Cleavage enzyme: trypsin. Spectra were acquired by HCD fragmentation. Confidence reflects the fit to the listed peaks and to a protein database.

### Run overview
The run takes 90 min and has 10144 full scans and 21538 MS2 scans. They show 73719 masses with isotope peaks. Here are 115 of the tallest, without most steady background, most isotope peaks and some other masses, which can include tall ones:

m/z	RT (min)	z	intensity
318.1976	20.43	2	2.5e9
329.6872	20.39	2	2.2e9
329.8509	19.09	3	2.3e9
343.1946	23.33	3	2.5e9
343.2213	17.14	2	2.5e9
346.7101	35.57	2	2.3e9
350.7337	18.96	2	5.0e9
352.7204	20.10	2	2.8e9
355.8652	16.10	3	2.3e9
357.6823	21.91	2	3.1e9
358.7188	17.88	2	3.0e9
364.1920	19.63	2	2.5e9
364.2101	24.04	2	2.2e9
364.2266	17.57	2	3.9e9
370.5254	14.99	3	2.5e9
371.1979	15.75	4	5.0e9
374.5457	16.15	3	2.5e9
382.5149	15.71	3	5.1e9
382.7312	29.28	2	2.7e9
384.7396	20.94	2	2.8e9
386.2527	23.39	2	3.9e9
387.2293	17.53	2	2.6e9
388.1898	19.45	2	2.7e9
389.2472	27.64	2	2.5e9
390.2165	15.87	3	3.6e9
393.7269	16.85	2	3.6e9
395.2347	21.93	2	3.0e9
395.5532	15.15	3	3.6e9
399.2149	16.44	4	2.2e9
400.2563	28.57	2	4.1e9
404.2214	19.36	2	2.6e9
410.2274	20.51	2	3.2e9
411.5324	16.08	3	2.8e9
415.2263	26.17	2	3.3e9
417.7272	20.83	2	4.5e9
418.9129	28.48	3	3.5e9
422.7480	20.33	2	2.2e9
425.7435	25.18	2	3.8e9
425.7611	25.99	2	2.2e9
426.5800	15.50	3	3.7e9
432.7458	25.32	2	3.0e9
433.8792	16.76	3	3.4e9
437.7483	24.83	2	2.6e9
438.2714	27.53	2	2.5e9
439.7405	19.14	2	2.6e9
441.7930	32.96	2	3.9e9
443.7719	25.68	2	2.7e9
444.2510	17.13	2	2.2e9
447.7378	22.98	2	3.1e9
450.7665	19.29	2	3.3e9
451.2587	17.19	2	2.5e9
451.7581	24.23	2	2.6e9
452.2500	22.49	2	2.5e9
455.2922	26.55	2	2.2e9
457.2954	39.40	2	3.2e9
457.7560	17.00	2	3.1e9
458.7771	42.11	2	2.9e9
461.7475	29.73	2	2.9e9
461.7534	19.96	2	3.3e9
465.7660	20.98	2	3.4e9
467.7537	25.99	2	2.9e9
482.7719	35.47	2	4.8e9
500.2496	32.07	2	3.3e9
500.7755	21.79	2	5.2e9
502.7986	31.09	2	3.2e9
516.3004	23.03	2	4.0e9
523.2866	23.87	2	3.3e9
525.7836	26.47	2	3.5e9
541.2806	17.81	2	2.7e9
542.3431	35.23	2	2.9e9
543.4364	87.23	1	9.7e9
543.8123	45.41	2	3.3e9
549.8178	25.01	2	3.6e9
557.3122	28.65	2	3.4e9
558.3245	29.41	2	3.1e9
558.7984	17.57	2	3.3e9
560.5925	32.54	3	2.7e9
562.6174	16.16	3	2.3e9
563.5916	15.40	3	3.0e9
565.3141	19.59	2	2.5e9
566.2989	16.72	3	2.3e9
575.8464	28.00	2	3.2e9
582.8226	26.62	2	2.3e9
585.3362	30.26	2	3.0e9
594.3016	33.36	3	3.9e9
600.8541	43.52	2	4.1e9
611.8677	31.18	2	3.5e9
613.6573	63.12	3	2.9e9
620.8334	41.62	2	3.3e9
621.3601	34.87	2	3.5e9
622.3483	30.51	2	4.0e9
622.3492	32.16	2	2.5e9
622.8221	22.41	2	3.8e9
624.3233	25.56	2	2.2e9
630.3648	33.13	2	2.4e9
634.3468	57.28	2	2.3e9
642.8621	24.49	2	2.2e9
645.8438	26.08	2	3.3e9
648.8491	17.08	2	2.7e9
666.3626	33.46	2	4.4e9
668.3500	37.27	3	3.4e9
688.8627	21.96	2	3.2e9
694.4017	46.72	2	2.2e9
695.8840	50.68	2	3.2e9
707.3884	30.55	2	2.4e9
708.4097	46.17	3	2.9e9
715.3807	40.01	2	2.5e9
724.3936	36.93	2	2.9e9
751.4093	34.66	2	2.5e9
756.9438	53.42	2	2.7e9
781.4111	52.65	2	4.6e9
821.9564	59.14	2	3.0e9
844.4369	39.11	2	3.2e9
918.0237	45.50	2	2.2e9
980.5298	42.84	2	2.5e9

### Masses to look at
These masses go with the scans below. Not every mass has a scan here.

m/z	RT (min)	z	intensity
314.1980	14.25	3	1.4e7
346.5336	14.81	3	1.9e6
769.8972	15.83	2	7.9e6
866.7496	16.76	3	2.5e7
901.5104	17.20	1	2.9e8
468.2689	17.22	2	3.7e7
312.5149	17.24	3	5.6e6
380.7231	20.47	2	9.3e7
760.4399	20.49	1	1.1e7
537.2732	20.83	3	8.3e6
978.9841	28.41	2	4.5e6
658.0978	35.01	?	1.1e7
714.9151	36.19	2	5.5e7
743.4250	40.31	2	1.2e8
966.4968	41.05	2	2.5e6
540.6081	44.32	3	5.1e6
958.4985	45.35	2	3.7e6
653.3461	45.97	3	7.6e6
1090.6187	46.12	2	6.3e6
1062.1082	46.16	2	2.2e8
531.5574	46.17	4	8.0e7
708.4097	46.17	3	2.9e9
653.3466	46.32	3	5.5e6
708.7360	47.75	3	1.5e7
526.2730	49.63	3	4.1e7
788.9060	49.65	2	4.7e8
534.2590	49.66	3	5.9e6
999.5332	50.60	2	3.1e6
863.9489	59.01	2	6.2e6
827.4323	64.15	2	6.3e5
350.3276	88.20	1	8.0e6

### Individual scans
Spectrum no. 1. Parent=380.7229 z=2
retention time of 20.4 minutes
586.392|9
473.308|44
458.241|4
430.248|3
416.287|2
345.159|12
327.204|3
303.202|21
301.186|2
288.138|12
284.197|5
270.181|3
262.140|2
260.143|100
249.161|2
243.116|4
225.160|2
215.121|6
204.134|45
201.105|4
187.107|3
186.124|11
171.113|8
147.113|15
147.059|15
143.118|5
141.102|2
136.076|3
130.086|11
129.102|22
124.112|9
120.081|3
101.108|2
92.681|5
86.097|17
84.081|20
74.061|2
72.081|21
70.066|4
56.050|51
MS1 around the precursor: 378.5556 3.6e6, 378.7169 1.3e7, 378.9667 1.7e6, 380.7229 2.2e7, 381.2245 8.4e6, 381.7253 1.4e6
Interpretation: [Carbamyl]-MIGLVGK
Confidence: 0.90
Peak identities: 147.113 is y1 | 204.134 is y2 | 303.202 is y3 | 416.287 is y4 | 473.308 is y5 | 586.392 is y6 | 288.138 is b2 | 345.159 is b3 | 458.241 is b4 | 129.102 is y1-H2O | 130.086 is y1-NH3 | 186.124 is y2-H2O | 187.107 is y2-NH3 | 147.059 is a1 | 260.143 is a2 | 430.248 is a4 | 143.118 is internal-IG-CO | 171.113 is internal-IG | 270.181 is internal-GLV | 284.197 is internal-IGL | 327.204 is internal-GLVG | 72.081 is immonium V | 84.081 is immonium K-NH3 | 86.097 is immonium L/I | 101.108 is immonium K

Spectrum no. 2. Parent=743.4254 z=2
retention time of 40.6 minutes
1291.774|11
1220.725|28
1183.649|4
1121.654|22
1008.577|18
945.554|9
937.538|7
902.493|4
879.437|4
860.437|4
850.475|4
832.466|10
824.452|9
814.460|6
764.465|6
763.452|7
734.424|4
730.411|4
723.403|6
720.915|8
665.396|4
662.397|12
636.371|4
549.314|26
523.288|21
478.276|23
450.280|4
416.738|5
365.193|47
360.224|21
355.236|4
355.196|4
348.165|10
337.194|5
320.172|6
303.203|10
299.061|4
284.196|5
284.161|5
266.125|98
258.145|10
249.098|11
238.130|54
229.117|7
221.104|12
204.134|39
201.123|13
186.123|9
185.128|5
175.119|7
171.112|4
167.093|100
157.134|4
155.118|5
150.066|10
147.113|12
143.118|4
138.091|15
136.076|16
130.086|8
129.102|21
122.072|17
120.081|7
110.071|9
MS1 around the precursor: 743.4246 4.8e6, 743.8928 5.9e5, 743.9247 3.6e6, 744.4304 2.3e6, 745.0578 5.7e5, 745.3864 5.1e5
Interpretation: H[Carbamidomethyl]AVIALTSIYGVGK
Confidence: 0.50
Also possible: [Carbamidomethyl]-HAVIALTSIYGVGK (0.35)
Peak identities, taking the likeliest candidate: 147.113 is y1 | 204.134 is y2 | 303.203 is y3 | 360.224 is y4 | 523.288 is y5 | 636.371 is y6 | 723.403 is y7 | 824.452 is y8 | 937.538 is y9 | 1008.577 is y10 | 1121.654 is y11 | 1220.725 is y12 | 1291.774 is y13 | 266.125 is b2 | 365.193 is b3 | 478.276 is b4 | 549.314 is b5 | 662.397 is b6 | 763.452 is b7 | 850.475 is b8 | 1183.649 is b11 | 129.102 is y1-H2O | 130.086 is y1-NH3 | 186.123 is y2-H2O | 832.466 is b8-H2O | 416.738 is b8-H2O 2+ | 945.554 is b9-H2O | 167.093 is a1 | 238.130 is a2 | 337.194 is a3 | 450.280 is a4 | 734.424 is parent-H2O 2+ | 143.118 is internal-AV-CO | 157.134 is internal-IA-CO | 171.112 is internal-AV | 185.128 is internal-IA | 201.123 is internal-SI | 284.196 is internal-AVI | 355.236 is internal-AVIA | 110.071 is immonium H | 136.076 is immonium Y

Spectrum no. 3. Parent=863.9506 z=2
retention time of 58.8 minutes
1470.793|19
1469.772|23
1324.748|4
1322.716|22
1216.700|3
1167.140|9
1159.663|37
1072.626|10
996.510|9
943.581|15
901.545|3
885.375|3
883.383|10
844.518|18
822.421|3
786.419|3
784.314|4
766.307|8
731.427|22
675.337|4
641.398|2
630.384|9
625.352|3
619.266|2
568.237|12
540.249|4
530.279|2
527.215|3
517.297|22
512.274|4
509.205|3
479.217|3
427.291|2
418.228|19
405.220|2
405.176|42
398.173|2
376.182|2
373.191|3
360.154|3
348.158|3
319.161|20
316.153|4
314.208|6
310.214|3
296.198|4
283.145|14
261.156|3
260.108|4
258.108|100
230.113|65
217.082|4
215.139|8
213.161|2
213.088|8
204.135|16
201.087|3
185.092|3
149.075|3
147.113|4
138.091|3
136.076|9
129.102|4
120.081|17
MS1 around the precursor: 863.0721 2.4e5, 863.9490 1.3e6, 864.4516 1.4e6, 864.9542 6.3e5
Interpretation: [Carbamidomethyl]-AEFYSEVLTIVVDGK
Confidence: 0.70
Also possible: AE[Carbamidomethyl]FYSEVLTIVVDGK (0.05); none of these (0.25)
Peak identities, taking the likeliest candidate: 147.113 is y1 | 204.135 is y2 | 319.161 is y3 | 418.228 is y4 | 517.297 is y5 | 630.384 is y6 | 731.427 is y7 | 844.518 is y8 | 943.581 is y9 | 1072.626 is y10 | 1159.663 is y11 | 1322.716 is y12 | 1469.772 is y13 | 258.108 is b2 | 405.176 is b3 | 568.237 is b4 | 784.314 is b6 | 883.383 is b7 | 129.102 is y1-H2O | 766.307 is b6-H2O | 230.113 is a2 | 540.249 is a4 | 213.161 is internal-VL | 215.139 is internal-LT | 217.082 is internal-SE | 296.198 is internal-VLT-H2O | 314.208 is internal-VLT | 316.153 is internal-SEV | 398.173 is internal-FYS | 427.291 is internal-VLTI | 479.217 is internal-YSEV | 527.215 is internal-EFYS | 120.081 is immonium F | 136.076 is immonium Y

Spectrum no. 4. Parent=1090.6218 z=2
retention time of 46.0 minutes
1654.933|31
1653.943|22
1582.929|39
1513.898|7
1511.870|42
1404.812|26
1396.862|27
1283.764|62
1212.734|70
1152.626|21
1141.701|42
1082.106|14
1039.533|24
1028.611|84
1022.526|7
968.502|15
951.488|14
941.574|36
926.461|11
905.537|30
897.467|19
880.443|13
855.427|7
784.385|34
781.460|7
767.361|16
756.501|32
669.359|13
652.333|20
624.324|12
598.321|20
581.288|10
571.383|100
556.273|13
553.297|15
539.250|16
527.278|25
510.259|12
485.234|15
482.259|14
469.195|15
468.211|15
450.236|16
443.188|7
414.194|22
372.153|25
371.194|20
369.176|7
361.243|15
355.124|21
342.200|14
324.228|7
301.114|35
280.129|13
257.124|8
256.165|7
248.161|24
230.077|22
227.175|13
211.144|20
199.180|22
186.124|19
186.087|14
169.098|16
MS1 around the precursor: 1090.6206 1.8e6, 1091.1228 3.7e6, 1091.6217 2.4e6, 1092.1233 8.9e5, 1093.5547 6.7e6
Interpretation: LLDNAAADLAAISGQK[Carbamidomethyl]PLITK
Confidence: 0.90
Peak identities: 248.161 is y2 | 361.243 is y3 | 571.383 is y5 | 756.501 is y6 | 941.574 is y8 | 1028.611 is y9 | 1141.701 is y10 | 1212.734 is y11 | 1283.764 is y12 | 1396.862 is y13 | 1511.870 is y14 | 1582.929 is y15 | 1653.943 is y16 | 227.175 is b2 | 342.200 is b3 | 527.278 is b5 | 598.321 is b6 | 669.359 is b7 | 784.385 is b8 | 897.467 is b9 | 968.502 is b10 | 1039.533 is b11 | 1152.626 is b12 | 510.259 is b5-NH3 | 581.288 is b6-NH3 | 652.333 is b7-NH3 | 767.361 is b8-NH3 | 880.443 is b9-NH3 | 951.488 is b10-NH3 | 1022.526 is b11-NH3 | 199.180 is a2 | 1082.106 is parent-NH3 2+ | 186.087 is internal-NA | 211.144 is internal-PL | 230.077 is internal-DN | 256.165 is internal-LAA | 257.124 is internal-NAA | 301.114 is internal-DNA | 324.228 is internal-PLI | 371.194 is internal-AADL | 372.153 is internal-DNAA | 1654.933 is y16 isotope

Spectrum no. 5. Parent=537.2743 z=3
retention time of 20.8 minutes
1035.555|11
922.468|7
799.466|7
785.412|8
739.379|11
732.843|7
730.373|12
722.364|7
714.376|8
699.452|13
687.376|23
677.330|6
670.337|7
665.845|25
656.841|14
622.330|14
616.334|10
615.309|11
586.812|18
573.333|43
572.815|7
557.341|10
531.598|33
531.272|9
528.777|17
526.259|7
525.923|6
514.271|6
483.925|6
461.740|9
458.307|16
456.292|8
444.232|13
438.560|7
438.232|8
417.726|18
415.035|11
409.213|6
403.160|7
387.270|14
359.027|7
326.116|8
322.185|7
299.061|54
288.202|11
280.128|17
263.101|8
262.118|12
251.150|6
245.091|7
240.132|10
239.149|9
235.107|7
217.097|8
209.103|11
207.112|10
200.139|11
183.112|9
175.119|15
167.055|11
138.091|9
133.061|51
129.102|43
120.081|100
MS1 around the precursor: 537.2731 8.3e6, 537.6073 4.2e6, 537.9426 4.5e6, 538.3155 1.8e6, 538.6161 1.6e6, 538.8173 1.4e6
Interpretation: KQVSDGVAHIHASFN
Confidence: 0.99
Peak identities: 133.061 is y1 | 280.128 is y2 | 677.330 is y13 2+ | 615.309 is b6 | 714.376 is b7 | 785.412 is b8 | 922.468 is b9 | 461.740 is b9 2+ | 1035.555 is b10 | 586.812 is b11 2+ | 622.330 is b12 2+ | 665.845 is b13 2+ | 739.379 is b14 2+ | 262.118 is y2-H2O | 263.101 is y2-NH3 | 732.843 is y14-NH3 2+ | 239.149 is b2-H2O | 240.132 is b2-NH3 | 120.081 is b2-H2O 2+ | 656.841 is b13-H2O 2+ | 730.373 is b14-H2O 2+ | 531.272 is parent-H2O 3+ | 531.598 is parent-NH3 3+ | 207.112 is internal-SF-CO | 209.103 is internal-AH | 217.097 is internal-SF-H2O | 235.107 is internal-SF | 251.150 is internal-HI | 322.185 is internal-AHI

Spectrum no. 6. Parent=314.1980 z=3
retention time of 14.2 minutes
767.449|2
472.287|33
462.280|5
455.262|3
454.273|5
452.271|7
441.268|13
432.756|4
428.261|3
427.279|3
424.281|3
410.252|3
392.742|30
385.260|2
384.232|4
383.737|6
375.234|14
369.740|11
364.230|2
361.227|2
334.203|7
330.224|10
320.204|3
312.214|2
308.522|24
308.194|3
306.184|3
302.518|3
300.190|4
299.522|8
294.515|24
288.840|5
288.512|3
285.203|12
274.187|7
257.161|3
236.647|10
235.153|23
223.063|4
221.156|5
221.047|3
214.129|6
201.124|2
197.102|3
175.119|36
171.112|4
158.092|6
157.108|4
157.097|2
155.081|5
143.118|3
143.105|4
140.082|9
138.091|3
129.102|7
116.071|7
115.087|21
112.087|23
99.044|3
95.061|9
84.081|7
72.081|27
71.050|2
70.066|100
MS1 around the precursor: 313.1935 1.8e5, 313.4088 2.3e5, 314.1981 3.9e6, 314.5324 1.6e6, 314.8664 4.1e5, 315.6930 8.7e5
Interpretation: RGVRPTVR
Confidence: 0.99
Peak identities: 175.119 is y1 | 274.187 is y2 | 375.234 is y3 | 472.287 is y4 | 236.647 is y4 2+ | 364.230 is y6 2+ | 392.742 is y7 2+ | 214.129 is b2 | 235.153 is b4 2+ | 334.203 is b6 2+ | 383.737 is b7 2+ | 157.108 is y1-H2O | 158.092 is y1-NH3 | 257.161 is y2-NH3 | 454.273 is y4-H2O | 455.262 is y4-NH3 | 306.184 is y5-NH3 2+ | 767.449 is y7-NH3 | 384.232 is y7-NH3 2+ | 197.102 is b2-NH3 | 452.271 is b4-NH3 | 285.203 is a3 | 308.194 is parent-H2O 3+ | 308.522 is parent-NH3 3+ | 129.102 is internal-GV-CO | 157.097 is internal-GV | 201.124 is internal-TV | 410.252 is internal-GVRP | 70.066 is immonium P | 72.081 is immonium V | 112.087 is immonium R-NH3

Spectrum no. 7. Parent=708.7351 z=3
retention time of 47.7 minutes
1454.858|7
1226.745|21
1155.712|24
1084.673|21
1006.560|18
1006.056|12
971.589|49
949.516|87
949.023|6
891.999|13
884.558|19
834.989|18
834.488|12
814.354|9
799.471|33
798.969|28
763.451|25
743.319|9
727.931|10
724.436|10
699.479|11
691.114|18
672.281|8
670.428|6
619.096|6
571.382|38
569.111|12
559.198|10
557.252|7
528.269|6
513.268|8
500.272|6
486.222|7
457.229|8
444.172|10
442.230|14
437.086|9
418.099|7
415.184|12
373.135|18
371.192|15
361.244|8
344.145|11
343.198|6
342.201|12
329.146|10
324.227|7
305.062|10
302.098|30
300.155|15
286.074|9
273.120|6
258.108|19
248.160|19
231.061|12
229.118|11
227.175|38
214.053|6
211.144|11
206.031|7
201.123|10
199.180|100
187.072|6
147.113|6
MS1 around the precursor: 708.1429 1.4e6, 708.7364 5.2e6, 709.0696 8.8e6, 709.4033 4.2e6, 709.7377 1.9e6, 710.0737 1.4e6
Relative to scan 4, the neutral mass is about 56.05 Da lighter. Shared peaks include scan 4's b2, b3, y2, y3 and y5.
Interpretation: LLDN[Deamidated]AAADLAAISGQKPLITK
Confidence: 0.99
Peak identities: 147.113 is y1 | 248.160 is y2 | 361.244 is y3 | 571.382 is y5 | 699.479 is y6 | 884.558 is y8 | 971.589 is y9 | 1084.673 is y10 | 1155.712 is y11 | 1226.745 is y12 | 1454.858 is y14 | 727.931 is y14 2+ | 763.451 is y15 2+ | 798.969 is y16 2+ | 834.488 is y17 2+ | 891.999 is y18 2+ | 949.516 is y19 2+ | 1006.056 is y20 2+ | 227.175 is b2 | 342.201 is b3 | 457.229 is b4 | 528.269 is b5 | 199.180 is a2 | 500.272 is a5 | 187.072 is internal-N[Deamidated]A | 201.123 is internal-IS | 211.144 is internal-PL | 229.118 is internal-LD | 231.061 is internal-DN[Deamidated] | 258.108 is internal-N[Deamidated]AA | 273.120 is internal-SGQ | 300.155 is internal-ADL | 302.098 is internal-DN[Deamidated]A | 324.227 is internal-PLI | 329.146 is internal-N[Deamidated]AAA | 343.198 is internal-AAIS | 344.145 is internal-LDN[Deamidated] | 371.192 is internal-AADL | 373.135 is internal-DN[Deamidated]AA | 415.184 is internal-LDN[Deamidated]A | 799.471 is y16 2+ isotope | 834.989 is y17 2+ isotope | 1006.560 is y20 2+ isotope

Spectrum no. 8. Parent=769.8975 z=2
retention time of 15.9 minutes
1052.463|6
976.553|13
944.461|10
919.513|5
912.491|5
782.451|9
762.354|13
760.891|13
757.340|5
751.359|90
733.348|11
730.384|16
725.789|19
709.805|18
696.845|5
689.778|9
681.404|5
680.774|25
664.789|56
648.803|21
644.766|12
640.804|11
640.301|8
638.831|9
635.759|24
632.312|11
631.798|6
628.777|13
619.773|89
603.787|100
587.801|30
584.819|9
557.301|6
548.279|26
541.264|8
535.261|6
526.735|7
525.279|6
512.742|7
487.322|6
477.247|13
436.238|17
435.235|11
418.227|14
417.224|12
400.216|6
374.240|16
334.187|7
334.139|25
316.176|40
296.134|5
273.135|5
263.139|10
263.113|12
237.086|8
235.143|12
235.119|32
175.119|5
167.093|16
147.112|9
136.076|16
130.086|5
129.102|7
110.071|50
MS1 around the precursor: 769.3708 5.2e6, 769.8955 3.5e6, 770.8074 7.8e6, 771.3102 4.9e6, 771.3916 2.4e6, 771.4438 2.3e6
Interpretation: VYYH[Carbamidomethyl]HTGHIGGIK
Confidence: 0.70
Also possible: none of these (0.30)
Peak identities: 147.112 is y1 | 374.240 is y4 | 487.322 is y5 | 681.404 is y7 | 782.451 is y8 | 919.513 is y9 | 557.301 is y10 2+ | 638.831 is y11 2+ | 263.139 is b2 | 757.340 is b5 | 1052.463 is b8 | 526.735 is b8 2+ | 640.301 is b11 2+ | 696.845 is b12 2+ | 129.102 is y1-H2O | 130.086 is y1-NH3 | 235.143 is a2 | 760.891 is parent-H2O 2+ | 110.071 is immonium H | 136.076 is immonium Y | 640.804 is b11 2+ isotope

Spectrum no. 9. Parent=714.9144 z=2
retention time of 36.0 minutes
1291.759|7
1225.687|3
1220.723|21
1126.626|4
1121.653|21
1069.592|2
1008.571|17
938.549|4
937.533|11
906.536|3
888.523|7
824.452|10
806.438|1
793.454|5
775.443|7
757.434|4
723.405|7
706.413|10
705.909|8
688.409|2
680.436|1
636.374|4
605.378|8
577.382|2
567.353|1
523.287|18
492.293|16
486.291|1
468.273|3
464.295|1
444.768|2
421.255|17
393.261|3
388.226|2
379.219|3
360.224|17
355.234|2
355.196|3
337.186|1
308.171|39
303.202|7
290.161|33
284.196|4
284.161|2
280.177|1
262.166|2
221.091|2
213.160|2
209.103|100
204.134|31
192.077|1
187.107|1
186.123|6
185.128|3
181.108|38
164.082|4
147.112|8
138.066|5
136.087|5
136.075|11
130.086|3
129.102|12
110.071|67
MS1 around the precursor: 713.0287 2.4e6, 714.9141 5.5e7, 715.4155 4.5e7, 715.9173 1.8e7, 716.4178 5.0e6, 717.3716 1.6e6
Interpretation: HAVIALTSIYGVGK
Confidence: 0.99
Peak identities: 147.112 is y1 | 204.134 is y2 | 303.202 is y3 | 360.224 is y4 | 523.287 is y5 | 636.374 is y6 | 723.405 is y7 | 824.452 is y8 | 937.533 is y9 | 1008.571 is y10 | 1121.653 is y11 | 1220.723 is y12 | 1291.759 is y13 | 209.103 is b2 | 308.171 is b3 | 421.255 is b4 | 492.293 is b5 | 605.378 is b6 | 793.454 is b8 | 906.536 is b9 | 1126.626 is b11 | 1225.687 is b12 | 129.102 is y1-H2O | 130.086 is y1-NH3 | 186.123 is y2-H2O | 187.107 is y2-NH3 | 806.438 is y8-H2O | 290.161 is b3-H2O | 688.409 is b7-H2O | 775.443 is b8-H2O | 388.226 is b8-H2O 2+ | 888.523 is b9-H2O | 444.768 is b9-H2O 2+ | 181.108 is a2 | 280.177 is a3 | 393.261 is a4 | 464.295 is a5 | 577.382 is a6 | 705.909 is parent-H2O 2+ | 185.128 is internal-IA | 213.160 is internal-VI | 221.091 is internal-YG | 284.196 is internal-AVI | 355.234 is internal-AVIA | 110.071 is immonium H | 136.075 is immonium Y | 706.413 is parent-H2O 2+ isotope

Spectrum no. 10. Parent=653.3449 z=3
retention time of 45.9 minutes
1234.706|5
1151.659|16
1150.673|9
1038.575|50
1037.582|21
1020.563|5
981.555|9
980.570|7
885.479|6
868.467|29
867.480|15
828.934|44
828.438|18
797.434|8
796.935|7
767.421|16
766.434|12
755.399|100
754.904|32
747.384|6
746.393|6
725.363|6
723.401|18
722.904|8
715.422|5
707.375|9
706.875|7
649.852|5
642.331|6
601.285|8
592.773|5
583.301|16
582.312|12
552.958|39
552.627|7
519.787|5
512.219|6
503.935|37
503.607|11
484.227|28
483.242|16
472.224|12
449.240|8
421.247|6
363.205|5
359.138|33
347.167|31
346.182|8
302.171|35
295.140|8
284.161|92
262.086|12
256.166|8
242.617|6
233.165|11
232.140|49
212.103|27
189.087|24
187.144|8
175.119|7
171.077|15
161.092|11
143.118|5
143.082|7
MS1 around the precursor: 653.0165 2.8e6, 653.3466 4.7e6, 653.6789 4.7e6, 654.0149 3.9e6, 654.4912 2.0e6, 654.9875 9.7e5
Interpretation: STIFPNM[Oxidation]IGLTIAVHN[Deamidated]GR
Confidence: 0.98
Peak identities: 175.119 is y1 | 232.140 is y2 | 347.167 is y3 | 484.227 is y4 | 242.617 is y4 2+ | 583.301 is y5 | 767.421 is y7 | 868.467 is y8 | 981.555 is y9 | 1038.575 is y10 | 519.787 is y10 2+ | 1151.659 is y11 | 649.852 is y12 2+ | 706.875 is y13 2+ | 755.399 is y14 2+ | 828.934 is y15 2+ | 552.958 is y15 3+ | 885.479 is y16 2+ | 189.087 is b2 | 302.171 is b3 | 449.240 is b4 | 1020.563 is y10-H2O | 723.401 is y14-CH4SO 2+ | 746.393 is y14-H2O 2+ | 796.935 is y15-CH4SO 2+ | 171.077 is b2-H2O | 284.161 is b3-H2O | 642.331 is b6-H2O | 797.434 is b15-H2O 2+ | 161.092 is a2 | 421.247 is a4 | 212.103 is internal-PN | 262.086 is internal-NM[Oxidation] | 359.138 is internal-PNM[Oxidation] | 472.224 is internal-PNM[Oxidation]I | 707.375 is y13 2+ isotope

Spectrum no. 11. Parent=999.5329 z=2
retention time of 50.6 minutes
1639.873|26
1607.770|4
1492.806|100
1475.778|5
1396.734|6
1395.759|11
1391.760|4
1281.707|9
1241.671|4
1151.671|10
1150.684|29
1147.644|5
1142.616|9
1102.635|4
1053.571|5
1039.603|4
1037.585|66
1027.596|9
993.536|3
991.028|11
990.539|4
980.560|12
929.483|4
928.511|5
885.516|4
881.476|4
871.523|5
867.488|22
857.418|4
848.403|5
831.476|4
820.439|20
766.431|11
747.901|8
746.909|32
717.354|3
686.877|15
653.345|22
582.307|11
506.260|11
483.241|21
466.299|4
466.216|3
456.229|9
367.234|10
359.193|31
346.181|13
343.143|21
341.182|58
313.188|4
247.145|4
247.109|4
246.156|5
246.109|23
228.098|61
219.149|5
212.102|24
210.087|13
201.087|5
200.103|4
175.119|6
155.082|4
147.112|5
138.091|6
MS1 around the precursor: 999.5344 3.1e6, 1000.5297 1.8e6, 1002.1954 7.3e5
Interpretation: [Carbamidomethyl]-STIFPNMIGLTIAVHNGR
Confidence: 0.75
Also possible: none of these (0.25)
Peak identities: 175.119 is y1 | 346.181 is y3 | 483.241 is y4 | 582.307 is y5 | 653.345 is y6 | 766.431 is y7 | 867.488 is y8 | 980.560 is y9 | 1037.585 is y10 | 1281.707 is y12 | 1395.759 is y13 | 1492.806 is y14 | 746.909 is y14 2+ | 1639.873 is y15 | 820.439 is y15 2+ | 246.109 is b2 | 359.193 is b3 | 506.260 is b4 | 717.354 is b6 | 848.403 is b7 | 466.216 is y4-NH3 | 1475.778 is y14-NH3 | 228.098 is b2-H2O | 341.182 is b3-H2O | 990.539 is parent-H2O 2+ | 991.028 is parent-NH3 2+ | 212.102 is internal-PN | 343.143 is internal-PNM | 456.229 is internal-PNMI

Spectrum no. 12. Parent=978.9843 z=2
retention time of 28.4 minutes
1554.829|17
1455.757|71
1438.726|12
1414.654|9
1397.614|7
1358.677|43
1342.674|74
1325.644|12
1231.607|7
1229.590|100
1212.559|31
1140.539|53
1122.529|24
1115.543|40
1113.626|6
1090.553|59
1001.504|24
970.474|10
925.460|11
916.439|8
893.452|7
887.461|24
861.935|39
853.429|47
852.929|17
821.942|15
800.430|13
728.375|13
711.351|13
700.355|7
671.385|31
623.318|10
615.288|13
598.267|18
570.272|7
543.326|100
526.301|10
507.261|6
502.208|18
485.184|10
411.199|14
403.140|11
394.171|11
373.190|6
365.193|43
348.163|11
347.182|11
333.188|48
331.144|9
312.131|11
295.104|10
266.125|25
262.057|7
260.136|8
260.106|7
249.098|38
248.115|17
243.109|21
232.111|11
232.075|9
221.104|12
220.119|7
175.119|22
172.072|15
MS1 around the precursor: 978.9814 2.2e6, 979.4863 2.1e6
Interpretation: GNAC[Carbamidomethyl]VILNNNSEQPIGTR
Confidence: 0.50
Also possible: GNAC[Carbamidomethyl]VLLNNNSEQPIGTR (0.50)
Peak identities, taking the likeliest candidate: 175.119 is y1 | 333.188 is y3 | 543.326 is y5 | 671.385 is y6 | 800.430 is y7 | 887.461 is y8 | 1001.504 is y9 | 1115.543 is y10 | 1229.590 is y11 | 1342.674 is y12 | 1455.757 is y13 | 1554.829 is y14 | 893.452 is y16 2+ | 172.072 is b2 | 243.109 is b3 | 403.140 is b4 | 502.208 is b5 | 615.288 is b6 | 728.375 is b7 | 526.301 is y5-NH3 | 1212.559 is y11-NH3 | 1325.644 is y12-NH3 | 1438.726 is y13-NH3 | 485.184 is b5-NH3 | 598.267 is b6-NH3 | 711.351 is b7-NH3 | 1397.614 is b13-NH3 | 970.474 is parent-NH3 2+ | 232.075 is internal-AC[Carbamidomethyl] | 232.111 is internal-C[Carbamidomethyl]V-CO | 260.106 is internal-C[Carbamidomethyl]V | 331.144 is internal-AC[Carbamidomethyl]V | 373.190 is internal-C[Carbamidomethyl]VI

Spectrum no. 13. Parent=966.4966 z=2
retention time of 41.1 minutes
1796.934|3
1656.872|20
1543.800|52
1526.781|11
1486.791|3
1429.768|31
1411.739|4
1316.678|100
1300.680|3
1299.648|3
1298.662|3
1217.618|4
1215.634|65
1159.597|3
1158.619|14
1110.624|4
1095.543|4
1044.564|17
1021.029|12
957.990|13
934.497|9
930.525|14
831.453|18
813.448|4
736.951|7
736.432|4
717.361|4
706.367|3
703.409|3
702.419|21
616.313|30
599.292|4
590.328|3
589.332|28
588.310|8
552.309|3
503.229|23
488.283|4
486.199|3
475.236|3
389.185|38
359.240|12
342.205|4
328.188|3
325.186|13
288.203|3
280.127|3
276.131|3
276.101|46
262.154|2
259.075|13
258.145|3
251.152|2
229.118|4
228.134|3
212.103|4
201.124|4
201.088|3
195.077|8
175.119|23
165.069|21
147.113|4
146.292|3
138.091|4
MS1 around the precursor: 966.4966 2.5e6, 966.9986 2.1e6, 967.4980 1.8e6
Interpretation: M[Oxidation]QLNITGNNVEITEALR
Confidence: 0.99
Peak identities: 175.119 is y1 | 288.203 is y2 | 359.240 is y3 | 488.283 is y4 | 589.332 is y5 | 702.419 is y6 | 831.453 is y7 | 930.525 is y8 | 1044.564 is y9 | 1158.619 is y10 | 1215.634 is y11 | 1316.678 is y12 | 1429.768 is y13 | 1543.800 is y14 | 276.101 is b2 | 389.185 is b3 | 503.229 is b4 | 616.313 is b5 | 717.361 is b6 | 813.448 is y7-H2O | 1298.662 is y12-H2O | 1299.648 is y12-NH3 | 1526.781 is y14-NH3 | 212.103 is b2-CH4SO | 259.075 is b2-NH3 | 325.186 is b3-CH4SO | 486.199 is b4-NH3 | 599.292 is b5-NH3 | 475.236 is a4 | 934.497 is parent-CH4SO 2+ | 957.990 is parent-NH3 2+ | 201.088 is internal-EA | 201.124 is internal-VE-CO | 228.134 is internal-LN | 229.118 is internal-VE | 342.205 is internal-VEI

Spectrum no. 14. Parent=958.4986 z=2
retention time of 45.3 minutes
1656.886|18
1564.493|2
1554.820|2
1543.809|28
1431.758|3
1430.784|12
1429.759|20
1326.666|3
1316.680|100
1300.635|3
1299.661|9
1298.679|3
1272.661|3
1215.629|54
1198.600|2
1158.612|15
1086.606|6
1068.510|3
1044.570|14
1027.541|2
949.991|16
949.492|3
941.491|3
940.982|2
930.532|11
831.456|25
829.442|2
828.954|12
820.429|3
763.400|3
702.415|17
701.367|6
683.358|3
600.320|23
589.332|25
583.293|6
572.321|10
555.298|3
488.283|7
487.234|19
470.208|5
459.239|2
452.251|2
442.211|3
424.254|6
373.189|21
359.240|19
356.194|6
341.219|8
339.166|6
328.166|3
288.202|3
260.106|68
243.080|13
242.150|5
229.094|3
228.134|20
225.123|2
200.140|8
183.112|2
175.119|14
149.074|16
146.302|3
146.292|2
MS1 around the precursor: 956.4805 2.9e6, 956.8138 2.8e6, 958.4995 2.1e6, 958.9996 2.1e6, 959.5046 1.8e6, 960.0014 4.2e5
Relative to scan 13, the neutral mass is about 16.00 Da lighter. Shared peaks include scan 13's y7, y8, y9, y10, y11, y12, y13 and y14. Shifted by that mass: that scan's b2 to 260.106, b3 to 373.189, b4 to 487.234, b5 to 600.320, b6 to 701.367.
Interpretation: MQLNITGNNVEITEALR
Confidence: 0.99
Peak identities: 175.119 is y1 | 288.202 is y2 | 359.240 is y3 | 488.283 is y4 | 589.332 is y5 | 702.415 is y6 | 831.456 is y7 | 930.532 is y8 | 1044.570 is y9 | 1158.612 is y10 | 1215.629 is y11 | 1316.680 is y12 | 1429.759 is y13 | 1543.809 is y14 | 1656.886 is y15 | 828.954 is y15 2+ | 260.106 is b2 | 373.189 is b3 | 487.234 is b4 | 600.320 is b5 | 701.367 is b6 | 1027.541 is y9-NH3 | 1198.600 is y11-NH3 | 1298.679 is y12-H2O | 1299.661 is y12-NH3 | 763.400 is y14-H2O 2+ | 820.429 is y15-NH3 2+ | 243.080 is b2-NH3 | 470.208 is b4-NH3 | 583.293 is b5-NH3 | 683.358 is b6-H2O | 1068.510 is b10-NH3 | 459.239 is a4 | 572.321 is a5 | 949.492 is parent-H2O 2+ | 949.991 is parent-NH3 2+ | 200.140 is internal-LN-CO | 228.134 is internal-LN | 229.094 is internal-NN | 242.150 is internal-QL | 341.219 is internal-LNI | 356.194 is internal-QLN

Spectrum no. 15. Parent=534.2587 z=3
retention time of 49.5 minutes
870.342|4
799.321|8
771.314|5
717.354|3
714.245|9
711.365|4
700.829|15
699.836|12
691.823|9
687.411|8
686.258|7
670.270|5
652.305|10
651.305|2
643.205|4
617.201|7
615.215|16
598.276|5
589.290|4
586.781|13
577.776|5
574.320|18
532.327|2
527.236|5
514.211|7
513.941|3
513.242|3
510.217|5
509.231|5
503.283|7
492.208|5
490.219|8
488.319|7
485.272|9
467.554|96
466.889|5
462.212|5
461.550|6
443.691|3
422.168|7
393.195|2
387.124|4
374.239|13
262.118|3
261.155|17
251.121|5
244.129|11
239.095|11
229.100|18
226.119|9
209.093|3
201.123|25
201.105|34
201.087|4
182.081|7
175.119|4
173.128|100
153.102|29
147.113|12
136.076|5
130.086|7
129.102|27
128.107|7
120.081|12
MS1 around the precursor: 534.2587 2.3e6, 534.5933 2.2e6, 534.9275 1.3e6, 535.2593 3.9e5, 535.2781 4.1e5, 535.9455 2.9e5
Interpretation: TVPMFNEALAELNK with an aluminium ion in place of three protons (+23.958 Da) (unlocalised)
Confidence: 0.90
Peak identities: 147.113 is y1 | 261.155 is y2 | 374.239 is y3 | 503.283 is y4 | 574.320 is y5 | 687.411 is y6 | 513.242 is y9 2+ | 586.781 is y10 2+ | 652.305 is y11 2+ | 700.829 is y12 2+ | 467.554 is y12 3+ | 201.123 is b2 | 129.102 is y1-H2O | 130.086 is y1-NH3 | 244.129 is y2-NH3 | 485.272 is y4-H2O | 577.776 is y10-H2O 2+ | 691.823 is y12-H2O 2+ | 173.128 is a2 | 201.087 is internal-AE | 201.105 is internal-PM-CO | 229.100 is internal-PM | 262.118 is internal-FN | 714.245 is internal-PMFNE[Cation:Al]A | 120.081 is immonium F

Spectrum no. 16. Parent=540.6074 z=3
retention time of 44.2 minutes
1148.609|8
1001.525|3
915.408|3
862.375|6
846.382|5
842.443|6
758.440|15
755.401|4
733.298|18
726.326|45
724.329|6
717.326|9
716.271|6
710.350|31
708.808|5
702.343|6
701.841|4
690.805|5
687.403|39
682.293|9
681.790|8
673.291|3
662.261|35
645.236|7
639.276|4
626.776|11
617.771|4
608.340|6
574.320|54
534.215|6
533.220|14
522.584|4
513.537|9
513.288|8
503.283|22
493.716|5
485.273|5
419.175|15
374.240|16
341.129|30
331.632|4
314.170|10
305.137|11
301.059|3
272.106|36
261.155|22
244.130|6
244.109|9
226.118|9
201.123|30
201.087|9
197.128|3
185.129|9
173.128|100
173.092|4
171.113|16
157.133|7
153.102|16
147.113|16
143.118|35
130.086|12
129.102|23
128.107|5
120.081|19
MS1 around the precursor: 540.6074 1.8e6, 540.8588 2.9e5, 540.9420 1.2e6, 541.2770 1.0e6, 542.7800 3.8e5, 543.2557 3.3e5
Interpretation: no confident match

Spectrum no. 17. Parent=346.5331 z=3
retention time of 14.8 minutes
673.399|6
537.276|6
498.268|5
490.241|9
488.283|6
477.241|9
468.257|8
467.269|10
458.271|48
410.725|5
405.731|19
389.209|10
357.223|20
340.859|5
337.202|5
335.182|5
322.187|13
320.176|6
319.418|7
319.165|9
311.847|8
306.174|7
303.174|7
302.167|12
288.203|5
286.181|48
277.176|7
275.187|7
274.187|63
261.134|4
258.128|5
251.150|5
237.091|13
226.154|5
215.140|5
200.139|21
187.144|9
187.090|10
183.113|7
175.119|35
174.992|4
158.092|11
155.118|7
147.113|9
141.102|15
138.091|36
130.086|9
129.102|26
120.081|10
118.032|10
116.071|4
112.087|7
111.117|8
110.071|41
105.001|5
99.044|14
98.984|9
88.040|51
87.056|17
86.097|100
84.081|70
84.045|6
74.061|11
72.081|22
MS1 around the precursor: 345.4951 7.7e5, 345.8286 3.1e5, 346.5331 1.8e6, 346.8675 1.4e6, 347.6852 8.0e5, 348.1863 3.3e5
Interpretation: NLHK[Carbamidomethyl]VDVR
Confidence: 0.85
Also possible: none of these (0.15)
Peak identities: 175.119 is y1 | 274.187 is y2 | 488.283 is y4 | 673.399 is y5 | 337.202 is y5 2+ | 405.731 is y6 2+ | 158.092 is y1-NH3 | 87.056 is a1 | 200.139 is a2 | 340.859 is parent-NH3 3+ | 537.276 is internal-HK[Carbamidomethyl]VD | 72.081 is immonium V | 86.097 is immonium L/I | 88.040 is immonium D | 110.071 is immonium H | 112.087 is immonium R-NH3

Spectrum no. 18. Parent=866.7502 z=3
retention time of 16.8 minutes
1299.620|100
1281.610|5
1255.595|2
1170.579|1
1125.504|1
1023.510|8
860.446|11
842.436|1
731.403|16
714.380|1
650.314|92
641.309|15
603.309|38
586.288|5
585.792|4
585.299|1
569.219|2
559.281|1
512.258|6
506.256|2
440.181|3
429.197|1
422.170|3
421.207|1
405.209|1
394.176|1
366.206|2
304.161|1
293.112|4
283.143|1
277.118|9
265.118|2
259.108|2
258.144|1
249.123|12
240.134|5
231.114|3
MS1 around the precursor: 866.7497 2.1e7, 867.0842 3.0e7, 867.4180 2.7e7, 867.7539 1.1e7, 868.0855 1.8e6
Interpretation: FIDEHMAVLNEHFTLEHGRM[Oxidation]R
Confidence: 0.50
Also possible: FIDEHM[Oxidation]AVLNEHFTLEHGRMR (0.05); none of these (0.45)
Peak identities, taking the likeliest candidate: 1170.579 is b10 | 585.792 is b10 2+ | 1299.620 is b11 | 650.314 is b11 2+ | 231.114 is y3-NH3 2+ | 1281.610 is b11-H2O | 641.309 is b11-H2O 2+ | 249.123 is internal-FT | 586.288 is b10 2+ isotope

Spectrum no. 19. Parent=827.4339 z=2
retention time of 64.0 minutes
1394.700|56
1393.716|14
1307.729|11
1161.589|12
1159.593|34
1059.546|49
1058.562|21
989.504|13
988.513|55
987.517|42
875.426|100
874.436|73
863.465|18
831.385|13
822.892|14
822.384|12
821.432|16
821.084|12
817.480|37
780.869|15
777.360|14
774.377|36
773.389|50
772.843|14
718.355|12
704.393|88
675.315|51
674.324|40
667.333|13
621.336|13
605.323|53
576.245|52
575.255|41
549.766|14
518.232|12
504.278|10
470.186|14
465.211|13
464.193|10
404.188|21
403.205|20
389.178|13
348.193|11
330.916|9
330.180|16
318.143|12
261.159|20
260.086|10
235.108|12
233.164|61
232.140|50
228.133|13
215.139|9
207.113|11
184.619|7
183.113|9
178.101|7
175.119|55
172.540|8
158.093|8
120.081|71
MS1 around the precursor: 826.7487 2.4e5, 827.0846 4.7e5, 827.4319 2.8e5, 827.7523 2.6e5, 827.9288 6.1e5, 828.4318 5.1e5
Interpretation: IFSFTALTVVGDGNGR
Confidence: 0.99
Peak identities: 175.119 is y1 | 232.140 is y2 | 403.205 is y4 | 518.232 is y5 | 575.255 is y6 | 674.324 is y7 | 773.389 is y8 | 874.436 is y9 | 987.517 is y10 | 1058.562 is y11 | 1159.593 is y12 | 1393.716 is y14 | 261.159 is b2 | 348.193 is b3 | 667.333 is b6 | 158.093 is y1-NH3 | 330.180 is b3-H2O | 863.465 is b8-H2O | 233.164 is a2 | 207.113 is internal-FS-CO | 215.139 is internal-LT | 235.108 is internal-FS | 120.081 is immonium F

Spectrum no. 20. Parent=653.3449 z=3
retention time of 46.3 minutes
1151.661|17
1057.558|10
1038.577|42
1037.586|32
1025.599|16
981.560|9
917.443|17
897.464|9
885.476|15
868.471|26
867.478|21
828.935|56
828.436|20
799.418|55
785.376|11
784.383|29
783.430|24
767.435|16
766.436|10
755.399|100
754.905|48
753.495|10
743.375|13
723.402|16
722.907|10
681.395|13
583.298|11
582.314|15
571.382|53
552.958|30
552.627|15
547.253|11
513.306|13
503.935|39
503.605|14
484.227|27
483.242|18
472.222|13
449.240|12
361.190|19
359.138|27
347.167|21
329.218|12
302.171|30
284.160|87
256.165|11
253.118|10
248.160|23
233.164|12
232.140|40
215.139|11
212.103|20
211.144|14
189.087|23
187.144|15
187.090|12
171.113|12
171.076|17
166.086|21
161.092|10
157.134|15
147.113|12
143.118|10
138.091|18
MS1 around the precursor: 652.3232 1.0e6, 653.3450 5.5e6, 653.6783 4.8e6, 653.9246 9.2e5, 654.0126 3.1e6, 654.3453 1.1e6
Same precursor as scan 10 and at about the same time. Recurring here: scan 10's y8, y9, y10, y11, y14 2+, y15 2+, y15 3+ and y16 2+.
Interpretation: STIFPNM[Oxidation]IGLTIAVHN[Deamidated]GR
Confidence: 0.98
Peak identities: 232.140 is y2 | 347.167 is y3 | 484.227 is y4 | 583.298 is y5 | 868.471 is y8 | 981.560 is y9 | 1038.577 is y10 | 1151.661 is y11 | 755.399 is y14 2+ | 828.935 is y15 2+ | 552.958 is y15 3+ | 885.476 is y16 2+ | 189.087 is b2 | 302.171 is b3 | 449.240 is b4 | 723.402 is y14-CH4SO 2+ | 171.076 is b2-H2O | 284.160 is b3-H2O | 743.375 is b7-CH4SO | 161.092 is a2 | 359.138 is internal-PNM[Oxidation] | 472.222 is internal-PNM[Oxidation]I

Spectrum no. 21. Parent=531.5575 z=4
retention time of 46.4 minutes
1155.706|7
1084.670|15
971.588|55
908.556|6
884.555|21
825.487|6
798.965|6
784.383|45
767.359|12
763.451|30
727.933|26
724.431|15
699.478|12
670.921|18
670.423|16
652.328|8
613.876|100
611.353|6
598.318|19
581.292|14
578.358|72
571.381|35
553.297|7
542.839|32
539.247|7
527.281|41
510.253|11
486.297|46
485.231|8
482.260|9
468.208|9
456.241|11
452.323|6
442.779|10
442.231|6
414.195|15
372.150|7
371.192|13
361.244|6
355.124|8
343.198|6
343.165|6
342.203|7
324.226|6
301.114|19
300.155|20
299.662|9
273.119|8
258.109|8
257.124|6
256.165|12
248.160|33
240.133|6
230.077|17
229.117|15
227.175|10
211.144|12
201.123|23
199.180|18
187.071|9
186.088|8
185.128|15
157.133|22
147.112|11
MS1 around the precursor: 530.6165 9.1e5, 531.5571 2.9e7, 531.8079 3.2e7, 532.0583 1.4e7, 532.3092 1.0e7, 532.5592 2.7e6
Relative to scan 4, this peptide measures about 57.03 Da lighter. Shared peaks include scan 4's b2, b3, b5, b6, b8, y2, y3 and y5. Shifted by that mass: scan 4's y6 to 699.478, y8 to 884.555, y9 to 971.588, y10 to 1084.670, y11 to 1155.706.
Interpretation: LLDNAAADLAAISGQKPLITK
Confidence: 0.99
Peak identities: 147.112 is y1 | 248.160 is y2 | 361.244 is y3 | 571.381 is y5 | 699.478 is y6 | 884.555 is y8 | 442.779 is y8 2+ | 971.588 is y9 | 486.297 is y9 2+ | 1084.670 is y10 | 542.839 is y10 2+ | 1155.706 is y11 | 578.358 is y11 2+ | 613.876 is y12 2+ | 670.423 is y13 2+ | 727.933 is y14 2+ | 763.451 is y15 2+ | 798.965 is y16 2+ | 227.175 is b2 | 342.203 is b3 | 456.241 is b4 | 527.281 is b5 | 598.318 is b6 | 784.383 is b8 | 825.487 is y17-H2O 2+ | 510.253 is b5-NH3 | 581.292 is b6-NH3 | 652.328 is b7-NH3 | 767.359 is b8-NH3 | 199.180 is a2 | 157.133 is internal-LA-CO | 185.128 is internal-LA | 186.088 is internal-NA | 187.071 is internal-AD | 201.123 is internal-IS | 211.144 is internal-PL | 229.117 is internal-LD | 230.077 is internal-DN | 256.165 is internal-LAA | 257.124 is internal-NAA | 258.109 is internal-AAD | 273.119 is internal-SGQ | 300.155 is internal-ADL | 301.114 is internal-DNA | 324.226 is internal-PLI | 343.198 is internal-AAIS | 371.192 is internal-AADL | 372.150 is internal-DNAA | 414.195 is internal-LDNA | 452.323 is internal-KPLI | 670.921 is y13 2+ isotope

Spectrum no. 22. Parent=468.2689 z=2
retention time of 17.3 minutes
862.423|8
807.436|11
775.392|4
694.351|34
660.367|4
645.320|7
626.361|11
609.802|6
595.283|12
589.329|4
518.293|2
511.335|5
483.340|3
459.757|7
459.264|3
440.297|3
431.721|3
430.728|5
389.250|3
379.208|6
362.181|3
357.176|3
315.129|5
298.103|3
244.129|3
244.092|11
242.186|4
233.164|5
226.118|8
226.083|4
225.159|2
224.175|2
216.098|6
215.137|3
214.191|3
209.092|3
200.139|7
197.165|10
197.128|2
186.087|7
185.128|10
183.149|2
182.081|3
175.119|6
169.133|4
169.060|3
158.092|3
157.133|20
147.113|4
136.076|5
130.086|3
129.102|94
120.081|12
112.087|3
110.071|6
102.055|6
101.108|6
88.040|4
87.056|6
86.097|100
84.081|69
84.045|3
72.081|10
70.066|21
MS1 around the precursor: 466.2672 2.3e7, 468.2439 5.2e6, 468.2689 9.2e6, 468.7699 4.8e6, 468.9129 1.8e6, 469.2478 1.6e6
Interpretation: KIVSEFGR
Confidence: 0.99
Peak identities: 175.119 is y1 | 379.208 is y3 | 595.283 is y5 | 694.351 is y6 | 807.436 is y7 | 242.186 is b2 | 158.092 is y1-NH3 | 362.181 is y3-NH3 | 224.175 is b2-H2O | 225.159 is b2-NH3 | 101.108 is a1 | 214.191 is a2 | 459.264 is parent-H2O 2+ | 459.757 is parent-NH3 2+ | 72.081 is immonium V | 84.045 is immonium E-H2O | 84.081 is immonium K-NH3 | 86.097 is immonium L/I | 102.055 is immonium E | 112.087 is immonium R-NH3 | 120.081 is immonium F

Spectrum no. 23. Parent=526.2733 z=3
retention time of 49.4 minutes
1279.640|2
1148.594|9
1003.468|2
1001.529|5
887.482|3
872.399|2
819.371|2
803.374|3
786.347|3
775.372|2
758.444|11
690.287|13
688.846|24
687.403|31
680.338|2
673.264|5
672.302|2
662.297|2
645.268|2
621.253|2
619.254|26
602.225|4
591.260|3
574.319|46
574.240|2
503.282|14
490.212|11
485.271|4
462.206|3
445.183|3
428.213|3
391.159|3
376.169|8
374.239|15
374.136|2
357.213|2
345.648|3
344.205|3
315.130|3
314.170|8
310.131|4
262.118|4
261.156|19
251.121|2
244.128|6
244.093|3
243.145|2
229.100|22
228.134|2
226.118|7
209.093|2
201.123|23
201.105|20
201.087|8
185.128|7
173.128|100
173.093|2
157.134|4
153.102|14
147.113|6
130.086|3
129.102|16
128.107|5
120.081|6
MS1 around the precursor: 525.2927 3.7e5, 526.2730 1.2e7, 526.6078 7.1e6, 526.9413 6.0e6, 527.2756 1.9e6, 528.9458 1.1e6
Compared with scan 15, this peptide measures about 23.96 Da lighter. Shared peaks include scan 15's b2, y1, y2, y3, y4, y5 and y6. Moved by the same mass, divided by the ion's charge: scan 15's y12 2+ to 688.846.
Interpretation: TVPMFNEALAELNK
Confidence: 0.99
Peak identities: 147.113 is y1 | 261.156 is y2 | 374.239 is y3 | 503.282 is y4 | 574.319 is y5 | 687.403 is y6 | 344.205 is y6 2+ | 758.444 is y7 | 887.482 is y8 | 1001.529 is y9 | 1148.594 is y10 | 1279.640 is y11 | 688.846 is y12 2+ | 201.123 is b2 | 819.371 is b7 | 129.102 is y1-H2O | 130.086 is y1-NH3 | 243.145 is y2-H2O | 244.128 is y2-NH3 | 357.213 is y3-NH3 | 485.271 is y4-H2O | 680.338 is y12-NH3 2+ | 872.399 is b8-H2O | 173.128 is a2 | 157.134 is internal-AL-CO | 173.093 is internal-EA-CO | 185.128 is internal-AL | 201.087 is internal-EA | 201.105 is internal-PM-CO | 228.134 is internal-LN | 229.100 is internal-PM | 244.093 is internal-NE | 262.118 is internal-FN | 314.170 is internal-EAL | 315.130 is internal-NEA | 376.169 is internal-PMF | 391.159 is internal-FNE | 428.213 is internal-NEAL | 490.212 is internal-PMFN | 619.254 is internal-PMFNE | 690.287 is internal-PMFNEA | 120.081 is immonium F

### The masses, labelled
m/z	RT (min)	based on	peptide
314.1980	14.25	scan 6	RGVRPTVR
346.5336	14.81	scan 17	NLHK[Carbamidomethyl]VDVR
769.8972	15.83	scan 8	VYYH[Carbamidomethyl]HTGHIGGIK (uncertain)
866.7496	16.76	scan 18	FIDEHMAVLNEHFTLEHGRM[Oxidation]R (only a guess)
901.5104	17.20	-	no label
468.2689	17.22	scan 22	KIVSEFGR
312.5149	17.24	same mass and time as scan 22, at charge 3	KIVSEFGR
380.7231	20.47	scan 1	[Carbamyl]-MIGLVGK
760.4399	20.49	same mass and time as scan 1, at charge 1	[Carbamyl]-MIGLVGK
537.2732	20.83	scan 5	KQVSDGVAHIHASFN
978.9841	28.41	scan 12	GNAC[Carbamidomethyl]VILNNNSEQPIGTR (I or L uncertain)
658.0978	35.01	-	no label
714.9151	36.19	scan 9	HAVIALTSIYGVGK
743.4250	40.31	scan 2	H[Carbamidomethyl]AVIALTSIYGVGK (site uncertain)
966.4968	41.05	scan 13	M[Oxidation]QLNITGNNVEITEALR
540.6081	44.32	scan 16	no label
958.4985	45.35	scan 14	MQLNITGNNVEITEALR
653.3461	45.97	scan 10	STIFPNM[Oxidation]IGLTIAVHN[Deamidated]GR
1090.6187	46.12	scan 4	LLDNAAADLAAISGQK[Carbamidomethyl]PLITK
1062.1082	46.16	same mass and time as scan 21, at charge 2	LLDNAAADLAAISGQKPLITK
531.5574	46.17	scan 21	LLDNAAADLAAISGQKPLITK
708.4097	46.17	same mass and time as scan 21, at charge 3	LLDNAAADLAAISGQKPLITK
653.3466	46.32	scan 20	STIFPNM[Oxidation]IGLTIAVHN[Deamidated]GR
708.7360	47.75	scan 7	LLDN[Deamidated]AAADLAAISGQKPLITK
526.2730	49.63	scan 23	TVPMFNEALAELNK
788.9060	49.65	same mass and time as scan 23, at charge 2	TVPMFNEALAELNK
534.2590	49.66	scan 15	TVPMFNEALAELNK plus an aluminium ion in place of three protons (+23.958 Da), site not determined
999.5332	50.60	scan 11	[Carbamidomethyl]-STIFPNMIGLTIAVHNGR (uncertain)
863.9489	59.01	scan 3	[Carbamidomethyl]-AEFYSEVLTIVVDGK (uncertain)
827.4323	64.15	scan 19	IFSFTALTVVGDGNGR
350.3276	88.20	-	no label